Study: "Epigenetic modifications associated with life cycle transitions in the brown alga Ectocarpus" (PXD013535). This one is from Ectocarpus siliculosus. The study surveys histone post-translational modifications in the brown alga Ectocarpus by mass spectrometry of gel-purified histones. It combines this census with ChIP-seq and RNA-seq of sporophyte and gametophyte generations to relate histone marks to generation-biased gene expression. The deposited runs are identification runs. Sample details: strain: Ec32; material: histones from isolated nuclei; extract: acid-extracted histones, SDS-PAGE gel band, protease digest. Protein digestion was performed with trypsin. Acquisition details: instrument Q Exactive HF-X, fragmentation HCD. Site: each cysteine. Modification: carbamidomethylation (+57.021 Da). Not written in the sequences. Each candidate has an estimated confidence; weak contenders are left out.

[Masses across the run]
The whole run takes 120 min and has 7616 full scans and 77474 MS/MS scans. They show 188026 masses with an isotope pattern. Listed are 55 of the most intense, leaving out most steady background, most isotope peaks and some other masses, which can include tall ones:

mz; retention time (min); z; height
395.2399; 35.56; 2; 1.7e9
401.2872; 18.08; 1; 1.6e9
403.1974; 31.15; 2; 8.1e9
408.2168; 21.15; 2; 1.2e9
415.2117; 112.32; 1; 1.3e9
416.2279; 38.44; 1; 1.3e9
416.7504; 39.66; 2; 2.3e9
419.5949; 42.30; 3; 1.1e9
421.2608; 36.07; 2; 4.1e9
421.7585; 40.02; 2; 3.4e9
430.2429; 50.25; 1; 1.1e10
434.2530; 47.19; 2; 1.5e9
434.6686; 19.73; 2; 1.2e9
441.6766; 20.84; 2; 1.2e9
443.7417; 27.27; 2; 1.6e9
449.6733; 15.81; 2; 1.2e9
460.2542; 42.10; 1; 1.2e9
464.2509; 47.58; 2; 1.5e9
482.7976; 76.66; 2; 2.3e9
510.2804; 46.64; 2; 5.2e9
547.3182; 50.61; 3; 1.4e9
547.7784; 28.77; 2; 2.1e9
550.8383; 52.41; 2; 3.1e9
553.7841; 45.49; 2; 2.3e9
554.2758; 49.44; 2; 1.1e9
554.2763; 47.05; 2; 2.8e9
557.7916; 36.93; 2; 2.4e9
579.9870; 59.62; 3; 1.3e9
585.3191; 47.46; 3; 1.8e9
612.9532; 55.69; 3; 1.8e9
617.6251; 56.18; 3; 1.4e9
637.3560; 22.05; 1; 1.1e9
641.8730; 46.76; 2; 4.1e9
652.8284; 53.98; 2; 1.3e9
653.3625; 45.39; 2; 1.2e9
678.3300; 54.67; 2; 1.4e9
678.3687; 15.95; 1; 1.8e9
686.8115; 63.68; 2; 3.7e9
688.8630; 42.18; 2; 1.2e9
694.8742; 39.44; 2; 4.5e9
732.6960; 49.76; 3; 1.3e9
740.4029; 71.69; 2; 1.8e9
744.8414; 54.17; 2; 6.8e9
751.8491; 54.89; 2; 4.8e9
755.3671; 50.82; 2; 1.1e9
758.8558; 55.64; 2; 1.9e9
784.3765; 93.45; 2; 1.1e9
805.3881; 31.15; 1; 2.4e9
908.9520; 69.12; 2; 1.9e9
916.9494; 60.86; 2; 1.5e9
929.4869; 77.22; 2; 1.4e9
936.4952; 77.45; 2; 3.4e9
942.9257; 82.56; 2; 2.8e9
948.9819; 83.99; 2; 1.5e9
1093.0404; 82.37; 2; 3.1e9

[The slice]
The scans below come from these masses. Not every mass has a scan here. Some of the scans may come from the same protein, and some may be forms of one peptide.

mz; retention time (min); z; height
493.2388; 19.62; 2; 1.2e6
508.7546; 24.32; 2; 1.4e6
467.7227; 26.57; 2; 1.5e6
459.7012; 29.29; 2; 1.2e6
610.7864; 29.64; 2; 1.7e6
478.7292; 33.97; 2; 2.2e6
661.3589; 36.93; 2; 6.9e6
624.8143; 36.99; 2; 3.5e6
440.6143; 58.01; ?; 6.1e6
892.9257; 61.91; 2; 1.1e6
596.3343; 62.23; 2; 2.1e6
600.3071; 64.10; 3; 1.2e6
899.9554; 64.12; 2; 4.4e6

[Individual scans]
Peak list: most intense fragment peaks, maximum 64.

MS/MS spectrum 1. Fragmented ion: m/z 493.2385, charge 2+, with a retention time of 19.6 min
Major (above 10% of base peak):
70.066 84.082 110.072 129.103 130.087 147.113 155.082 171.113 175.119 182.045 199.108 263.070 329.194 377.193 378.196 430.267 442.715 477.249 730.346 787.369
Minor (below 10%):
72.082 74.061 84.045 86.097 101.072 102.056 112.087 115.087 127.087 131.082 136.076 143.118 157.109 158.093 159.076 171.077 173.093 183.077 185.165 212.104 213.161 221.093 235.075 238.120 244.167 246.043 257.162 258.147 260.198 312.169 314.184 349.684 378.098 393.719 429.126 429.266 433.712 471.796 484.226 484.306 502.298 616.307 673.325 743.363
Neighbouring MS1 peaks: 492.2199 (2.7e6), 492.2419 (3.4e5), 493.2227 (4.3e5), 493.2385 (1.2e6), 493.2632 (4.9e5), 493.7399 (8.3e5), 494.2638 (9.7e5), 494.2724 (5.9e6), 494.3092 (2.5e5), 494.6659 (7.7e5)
Possible sequences:
#1 TPGGGGETPGR (confidence 0.99)
Protein: Splicing factor 3B subunit 1 domain-containing protein (Esi_0115_0090, D7FI14)
What each peak is: {"imm(P)": 70.07, "a1": 74.06, "imm(E-H2O)": 84.05, "imm(E)": 102.06, "imm(R-NH3)": 112.09, "internal PG-CO": 127.09, "internal PG": 155.08, "y1-H2O": 157.11, "y1-NH3": 158.09, "a2": 171.11, "y1": 175.12, "b2": 199.11, "internal PGG": 212.10, "b3-H2O": 238.12, "y3-NH3": 312.17, "y3": 329.19, "y10-H2O^2": 433.71, "y10^2": 442.72, "y6": 616.31, "y7": 673.33, "y8": 730.35, "y9": 787.37}

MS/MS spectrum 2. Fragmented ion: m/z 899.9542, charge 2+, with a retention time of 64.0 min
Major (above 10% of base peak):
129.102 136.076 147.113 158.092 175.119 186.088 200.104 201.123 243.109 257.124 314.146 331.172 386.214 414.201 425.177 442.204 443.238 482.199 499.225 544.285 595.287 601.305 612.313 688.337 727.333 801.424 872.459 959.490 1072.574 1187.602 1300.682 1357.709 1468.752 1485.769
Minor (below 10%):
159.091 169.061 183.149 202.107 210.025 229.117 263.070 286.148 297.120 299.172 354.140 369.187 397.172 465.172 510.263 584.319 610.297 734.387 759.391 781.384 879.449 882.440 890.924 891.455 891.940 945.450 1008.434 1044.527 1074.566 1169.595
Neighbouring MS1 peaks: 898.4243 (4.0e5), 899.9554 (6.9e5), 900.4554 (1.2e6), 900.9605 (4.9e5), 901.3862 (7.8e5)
Possible sequences:
#1 NAGAQGIDLSALSGTGPGGR (confidence 0.99)
Protein: Dihydrolipoamide acetyltransferase (Esi_0326_0032, D7FXE2)
What each peak is: {"a2": 158.09, "b2-NH3": 169.06, "y1": 175.12, "b2": 186.09, "internal AQ": 200.10, "internal LS": 201.12, "internal ID": 229.12, "b3": 243.11, "internal GAQ": 257.12, "b4-NH3": 297.12, "internal QGI": 299.17, "b4": 314.15, "y4-NH3": 369.19, "y4": 386.21, "internal QGID": 414.20, "b5-NH3": 425.18, "b5": 442.20, "y5": 443.24, "b6-NH3": 482.20, "b6": 499.23, "y6": 544.29, "a7": 584.32, "b7-NH3": 595.29, "y7": 601.31, "b7": 612.31, "y8": 688.34, "b8": 727.33, "y16-H2O^2": 734.39, "y9": 801.42, "y10": 872.46, "y11": 959.49, "y12": 1072.57, "y13-H2O": 1169.60, "y13": 1187.60, "y14": 1300.68, "y15": 1357.71, "y16-NH3": 1468.75, "y16": 1485.77}

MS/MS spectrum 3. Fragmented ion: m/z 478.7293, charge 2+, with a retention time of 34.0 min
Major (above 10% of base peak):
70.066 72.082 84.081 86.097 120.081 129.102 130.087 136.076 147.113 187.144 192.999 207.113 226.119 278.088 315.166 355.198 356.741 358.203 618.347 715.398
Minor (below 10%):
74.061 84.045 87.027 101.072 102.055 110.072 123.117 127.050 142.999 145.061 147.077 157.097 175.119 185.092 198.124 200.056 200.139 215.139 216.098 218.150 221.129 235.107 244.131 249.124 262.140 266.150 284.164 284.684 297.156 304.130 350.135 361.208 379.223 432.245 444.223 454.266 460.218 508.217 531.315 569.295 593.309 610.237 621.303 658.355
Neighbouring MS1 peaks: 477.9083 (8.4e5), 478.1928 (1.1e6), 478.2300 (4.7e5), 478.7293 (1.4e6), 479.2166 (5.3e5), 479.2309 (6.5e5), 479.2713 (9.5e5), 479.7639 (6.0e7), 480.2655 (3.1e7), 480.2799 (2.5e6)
Possible sequences:
#1 FSTLDAM[+15.9949]R (confidence 0.90)
Protein: PX domain-containing protein (Esi_0041_0139, D8LMX4)
What each peak is: {"imm(T)": 74.06, "imm(L/I)": 86.10, "imm(F)": 120.08, "y1": 175.12, "a2": 207.11, "b2": 235.11, "y4-CH4SO": 444.22, "y4": 508.22, "y5": 621.30, "y6-CH4SO": 658.36}

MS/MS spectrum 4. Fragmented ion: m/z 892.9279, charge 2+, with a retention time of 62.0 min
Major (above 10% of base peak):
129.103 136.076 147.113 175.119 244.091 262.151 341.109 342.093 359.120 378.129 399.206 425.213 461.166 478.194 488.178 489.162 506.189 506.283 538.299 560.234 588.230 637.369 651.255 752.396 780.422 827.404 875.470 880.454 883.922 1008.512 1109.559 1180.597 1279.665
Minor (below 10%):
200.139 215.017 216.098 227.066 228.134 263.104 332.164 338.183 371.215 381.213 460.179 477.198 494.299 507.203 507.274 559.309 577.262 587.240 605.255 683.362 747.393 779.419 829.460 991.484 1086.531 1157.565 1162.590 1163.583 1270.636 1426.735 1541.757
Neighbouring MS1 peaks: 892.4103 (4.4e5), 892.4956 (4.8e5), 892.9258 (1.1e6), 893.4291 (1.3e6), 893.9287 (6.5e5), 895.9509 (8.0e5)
Possible sequences:
#1 QDDFVATQQDVLYSR (confidence 0.99)
Protein: GPA1, alpha subunit of a heterotrimeric G protein (GPA1, D7FP05)
What each peak is: {"imm(Y)": 136.08, "y1": 175.12, "a2": 216.10, "b2-NH3": 227.07, "b2": 244.09, "y2": 262.15, "internal DF": 263.10, "b3-H2O": 341.11, "b3-NH3": 342.09, "b3": 359.12, "internal DDF": 378.13, "y3": 425.21, "internal DDFV": 477.20, "a4": 478.19, "b4-H2O": 488.18, "b4-NH3": 489.16, "b4": 506.19, "y4": 538.30, "a5": 577.26, "b5-NH3": 588.23, "b5": 605.26, "y5": 637.37, "y6": 752.40, "y7": 880.45, "precursor-H2O^2": 883.92, "y8-NH3": 991.48, "y8": 1008.51, "y9": 1109.56, "y10-H2O": 1162.59, "y10": 1180.60, "y11": 1279.67, "y12": 1426.74, "y13": 1541.76}

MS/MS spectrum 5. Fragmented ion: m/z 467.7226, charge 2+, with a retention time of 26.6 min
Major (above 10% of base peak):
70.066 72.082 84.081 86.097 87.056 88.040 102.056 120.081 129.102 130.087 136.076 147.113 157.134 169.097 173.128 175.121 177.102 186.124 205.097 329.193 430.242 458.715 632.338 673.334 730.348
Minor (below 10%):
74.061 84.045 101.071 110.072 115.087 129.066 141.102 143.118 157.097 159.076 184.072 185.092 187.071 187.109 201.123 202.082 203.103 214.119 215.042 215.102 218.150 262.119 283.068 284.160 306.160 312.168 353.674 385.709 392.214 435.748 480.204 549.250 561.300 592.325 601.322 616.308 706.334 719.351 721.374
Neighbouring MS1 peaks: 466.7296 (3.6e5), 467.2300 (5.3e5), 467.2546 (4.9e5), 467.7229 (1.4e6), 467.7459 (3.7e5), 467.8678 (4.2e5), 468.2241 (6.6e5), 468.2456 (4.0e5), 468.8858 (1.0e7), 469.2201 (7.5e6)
Possible sequences:
#1 GFGGGETPGR (confidence 0.99)
Protein: Splicing factor 3B subunit 1 domain-containing protein (Esi_0115_0090, D7FI14)
What each peak is: {"imm(P)": 70.07, "imm(T)": 74.06, "imm(E-H2O)": 84.05, "imm(E)": 102.06, "imm(F)": 120.08, "internal GE-CO": 159.08, "y1": 175.12, "a2": 177.10, "internal GE": 187.07, "b2": 205.10, "b3": 262.12, "y3-NH3": 312.17, "y3": 329.19, "y4": 430.24, "precursor-H2O^2": 458.72, "y6": 616.31, "y7": 673.33, "y8": 730.35}

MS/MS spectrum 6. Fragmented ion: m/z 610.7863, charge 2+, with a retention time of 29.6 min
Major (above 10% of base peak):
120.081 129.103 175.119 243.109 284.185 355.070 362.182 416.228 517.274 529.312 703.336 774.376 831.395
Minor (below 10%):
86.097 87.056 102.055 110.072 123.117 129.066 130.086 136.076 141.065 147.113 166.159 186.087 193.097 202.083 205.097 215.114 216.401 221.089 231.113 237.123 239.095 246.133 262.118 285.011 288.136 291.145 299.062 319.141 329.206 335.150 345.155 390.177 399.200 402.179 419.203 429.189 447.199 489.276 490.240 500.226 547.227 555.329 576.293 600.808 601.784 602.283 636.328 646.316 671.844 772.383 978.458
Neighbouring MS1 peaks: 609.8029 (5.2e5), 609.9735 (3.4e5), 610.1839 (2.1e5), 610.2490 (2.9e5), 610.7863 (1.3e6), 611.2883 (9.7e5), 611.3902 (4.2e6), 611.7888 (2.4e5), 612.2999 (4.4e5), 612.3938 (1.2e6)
Possible sequences:
#1 AGGGFGAGETPSGR (confidence 0.99)
Protein: Splicing factor 3B subunit 1 domain-containing protein (Esi_0115_0090, D7FI14)
What each peak is: {"imm(E)": 102.06, "imm(F)": 120.08, "b2": 129.07, "y1": 175.12, "b3": 186.09, "y2-NH3": 215.11, "b4": 243.11, "internal GGF": 262.12, "internal GGGF": 319.14, "a5": 362.18, "b5": 390.18, "y4-NH3": 399.20, "y4": 416.23, "a6": 419.20, "b6-H2O": 429.19, "b6": 447.20, "b7-H2O": 500.23, "y5": 517.27, "precursor-H2O^2": 601.78, "precursor-H2O^2 iso1": 602.28, "y6": 646.32, "y7": 703.34, "y8": 774.38, "y9": 831.40, "y10": 978.46}

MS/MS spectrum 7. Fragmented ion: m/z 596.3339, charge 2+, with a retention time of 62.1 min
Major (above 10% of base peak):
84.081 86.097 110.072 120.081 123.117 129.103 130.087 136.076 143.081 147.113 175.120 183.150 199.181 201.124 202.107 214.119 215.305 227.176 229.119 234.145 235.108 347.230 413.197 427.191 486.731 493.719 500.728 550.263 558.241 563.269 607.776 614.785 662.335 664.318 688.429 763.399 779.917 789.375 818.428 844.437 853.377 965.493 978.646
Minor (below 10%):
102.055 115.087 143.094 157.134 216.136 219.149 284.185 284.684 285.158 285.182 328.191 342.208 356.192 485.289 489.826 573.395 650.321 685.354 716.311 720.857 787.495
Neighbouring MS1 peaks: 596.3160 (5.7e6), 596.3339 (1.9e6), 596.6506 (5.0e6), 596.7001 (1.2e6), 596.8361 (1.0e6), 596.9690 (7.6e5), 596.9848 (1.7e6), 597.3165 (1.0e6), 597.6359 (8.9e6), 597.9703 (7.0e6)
Possible sequences:
#1 ILFGVVSAEEK (confidence 0.99)
Protein: GPA1, alpha subunit of a heterotrimeric G protein (GPA1, D7FP05)
What each peak is: {"imm(K-NH3)": 84.08, "imm(L/I)": 86.10, "imm(E)": 102.06, "imm(F)": 120.08, "y1-H2O": 129.10, "y1-NH3": 130.09, "y1": 147.11, "a2": 199.18, "b2": 227.18, "y5": 563.27, "y6": 662.34, "y8": 818.43, "y9": 965.49}

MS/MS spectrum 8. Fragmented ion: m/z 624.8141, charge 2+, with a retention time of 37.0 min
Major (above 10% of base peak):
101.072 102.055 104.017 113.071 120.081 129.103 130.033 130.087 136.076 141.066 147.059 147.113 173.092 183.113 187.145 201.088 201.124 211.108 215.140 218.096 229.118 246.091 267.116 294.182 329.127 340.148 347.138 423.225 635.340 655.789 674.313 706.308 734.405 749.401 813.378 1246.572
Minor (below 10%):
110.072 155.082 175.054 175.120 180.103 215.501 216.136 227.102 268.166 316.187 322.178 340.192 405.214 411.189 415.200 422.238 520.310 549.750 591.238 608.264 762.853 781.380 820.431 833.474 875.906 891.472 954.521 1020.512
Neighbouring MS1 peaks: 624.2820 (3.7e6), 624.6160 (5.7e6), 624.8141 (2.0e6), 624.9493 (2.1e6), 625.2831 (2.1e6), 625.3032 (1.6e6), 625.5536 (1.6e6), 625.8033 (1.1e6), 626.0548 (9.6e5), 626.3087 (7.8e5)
Possible sequences:
#1 EVEAANAAAFQK (confidence 0.95)
Protein: GPA1, alpha subunit of a heterotrimeric G protein (GPA1, D7FP05)
What each peak is: {"imm(Q)": 101.07, "a1": 102.06, "imm(F)": 120.08, "y1-H2O": 129.10, "y1-NH3": 130.09, "y1": 147.11, "a2": 201.12, "b2-H2O": 211.11, "b2": 229.12, "b3-H2O": 340.15, "y3-NH3": 405.21, "b4-H2O": 411.19, "y3": 422.24, "y6": 635.34, "y7": 749.40, "y8": 820.43, "y9": 891.47, "y10": 1020.51}

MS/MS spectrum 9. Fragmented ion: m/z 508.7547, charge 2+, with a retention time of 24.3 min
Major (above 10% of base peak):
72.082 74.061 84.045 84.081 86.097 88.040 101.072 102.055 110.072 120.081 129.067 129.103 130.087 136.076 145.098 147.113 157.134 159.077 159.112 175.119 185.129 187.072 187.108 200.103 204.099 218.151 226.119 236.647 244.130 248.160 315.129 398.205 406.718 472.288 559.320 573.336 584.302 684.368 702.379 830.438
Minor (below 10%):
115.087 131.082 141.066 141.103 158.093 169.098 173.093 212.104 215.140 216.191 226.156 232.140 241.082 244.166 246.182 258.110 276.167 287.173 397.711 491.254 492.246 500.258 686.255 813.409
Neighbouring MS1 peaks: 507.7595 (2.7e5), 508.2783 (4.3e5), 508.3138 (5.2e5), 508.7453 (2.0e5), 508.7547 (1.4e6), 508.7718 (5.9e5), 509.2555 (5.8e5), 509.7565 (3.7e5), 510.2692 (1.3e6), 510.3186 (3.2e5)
Possible sequences:
#1 DAQETPVTR (confidence 0.99)
Protein: Splicing factor 3B subunit 1 domain-containing protein (Esi_0115_0090, D7FI14)
What each peak is: {"imm(V)": 72.08, "imm(T)": 74.06, "imm(E-H2O)": 84.05, "a1": 88.04, "imm(Q)": 101.07, "imm(E)": 102.06, "y1-NH3": 158.09, "a2": 159.08, "y1": 175.12, "b2": 187.07, "y4^2": 236.65, "y2": 276.17, "y5^2": 287.17, "b3": 315.13, "y7-H2O^2": 406.72, "y4": 472.29, "y5": 573.34, "y6-H2O": 684.37, "y6": 702.38, "y7-NH3": 813.41, "y7": 830.44}

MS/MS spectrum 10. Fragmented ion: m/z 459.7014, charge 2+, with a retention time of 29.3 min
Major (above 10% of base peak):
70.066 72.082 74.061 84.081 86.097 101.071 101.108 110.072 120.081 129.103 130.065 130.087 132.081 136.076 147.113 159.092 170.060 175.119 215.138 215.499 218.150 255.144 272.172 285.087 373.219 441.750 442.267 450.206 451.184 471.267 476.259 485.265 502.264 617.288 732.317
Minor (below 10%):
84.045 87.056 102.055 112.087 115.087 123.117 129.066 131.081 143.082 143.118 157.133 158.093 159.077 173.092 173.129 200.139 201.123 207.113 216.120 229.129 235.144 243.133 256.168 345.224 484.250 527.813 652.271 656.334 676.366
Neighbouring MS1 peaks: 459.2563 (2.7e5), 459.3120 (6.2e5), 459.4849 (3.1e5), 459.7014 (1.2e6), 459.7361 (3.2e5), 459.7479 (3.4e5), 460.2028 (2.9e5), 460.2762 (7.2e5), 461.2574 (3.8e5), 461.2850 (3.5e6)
Possible sequences:
#1 WDDETPR (confidence 0.99)
Protein: Splicing factor 3B subunit 1 domain-containing protein (Esi_0115_0090, D7FI14)
What each peak is: {"imm(P)": 70.07, "imm(T)": 74.06, "imm(E-H2O)": 84.05, "imm(E)": 102.06, "imm(R-NH3)": 112.09, "y1-NH3": 158.09, "imm(W)": 159.09, "y1": 175.12, "y2-NH3": 255.14, "y2": 272.17, "y3": 373.22, "precursor-NH3^2": 451.18, "y4-H2O": 484.25, "y4": 502.26, "y5": 617.29, "y6": 732.32}

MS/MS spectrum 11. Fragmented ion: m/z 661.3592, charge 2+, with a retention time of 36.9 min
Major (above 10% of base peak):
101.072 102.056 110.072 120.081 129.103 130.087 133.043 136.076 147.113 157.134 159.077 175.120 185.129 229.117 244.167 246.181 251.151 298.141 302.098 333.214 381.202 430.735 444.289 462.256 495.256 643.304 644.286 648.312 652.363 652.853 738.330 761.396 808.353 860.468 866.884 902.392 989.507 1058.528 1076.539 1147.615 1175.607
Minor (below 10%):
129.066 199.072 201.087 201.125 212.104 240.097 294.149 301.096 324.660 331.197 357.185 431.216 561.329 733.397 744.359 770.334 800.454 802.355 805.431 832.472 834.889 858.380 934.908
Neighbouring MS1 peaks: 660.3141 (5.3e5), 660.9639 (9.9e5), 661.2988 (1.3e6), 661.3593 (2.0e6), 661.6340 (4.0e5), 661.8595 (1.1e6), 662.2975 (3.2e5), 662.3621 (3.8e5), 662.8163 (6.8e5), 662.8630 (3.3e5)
Possible sequences:
#1 RAEYQIVESVK (confidence 0.99)
Protein: GPA1, alpha subunit of a heterotrimeric G protein (GPA1, D7FP05)
What each peak is: {"imm(Q)": 101.07, "imm(E)": 102.06, "y1-H2O": 129.10, "y1-NH3": 130.09, "imm(Y)": 136.08, "y1": 147.11, "internal AE": 201.09, "internal VE-CO": 201.13, "internal VE": 229.12, "y2": 246.18, "b5^2": 324.66, "y3": 333.21, "b3": 357.19, "b6^2": 381.20, "b7^2": 430.74, "y4": 462.26, "b8^2": 495.26, "y5": 561.33, "b5": 648.31, "precursor-NH3^2": 652.85, "a6": 733.40, "b6": 761.40, "a7": 832.47, "b7": 860.47, "b8": 989.51, "b9-H2O": 1058.53, "b9": 1076.54, "a10": 1147.62, "b10": 1175.61}

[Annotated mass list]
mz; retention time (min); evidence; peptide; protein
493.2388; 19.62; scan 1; TPGGGGETPGR; Splicing factor 3B subunit 1 domain-containing protein (D7FI14)
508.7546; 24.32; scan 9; DAQETPVTR; Splicing factor 3B subunit 1 domain-containing protein (D7FI14)
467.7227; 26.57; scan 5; GFGGGETPGR; Splicing factor 3B subunit 1 domain-containing protein (D7FI14)
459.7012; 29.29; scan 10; WDDETPR; Splicing factor 3B subunit 1 domain-containing protein (D7FI14)
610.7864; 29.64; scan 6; AGGGFGAGETPSGR; Splicing factor 3B subunit 1 domain-containing protein (D7FI14)
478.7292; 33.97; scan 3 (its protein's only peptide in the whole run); FSTLDAM[+15.9949]R; PX domain-containing protein (D8LMX4) (rests on one peptide)
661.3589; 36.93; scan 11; RAEYQIVESVK; GPA1
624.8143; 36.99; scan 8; EVEAANAAAFQK; GPA1
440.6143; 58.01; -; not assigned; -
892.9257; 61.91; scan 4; QDDFVATQQDVLYSR; GPA1
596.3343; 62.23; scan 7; ILFGVVSAEEK; GPA1
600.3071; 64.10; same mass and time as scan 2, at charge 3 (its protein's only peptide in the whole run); NAGAQGIDLSALSGTGPGGR; Dihydrolipoamide acetyltransferase (D7FXE2) (rests on one peptide)
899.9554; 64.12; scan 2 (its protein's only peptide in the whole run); NAGAQGIDLSALSGTGPGGR; Dihydrolipoamide acetyltransferase (D7FXE2) (rests on one peptide)

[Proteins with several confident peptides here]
- Scans 1, 5, 6, 9 and 10: 5 peptides of Splicing factor 3B subunit 1 domain-containing protein (Esi_0115_0090, D7FI14). These scans cover residues 232-252, 262-270 and 305-325 of its 759 residues.
- Scans 4, 7, 8 and 11: 4 peptides of GPA1, alpha subunit of a heterotrimeric G protein (GPA1, D7FP05). These scans cover residues 21-32, 58-68, 141-151 and 162-176 of its 354 residues.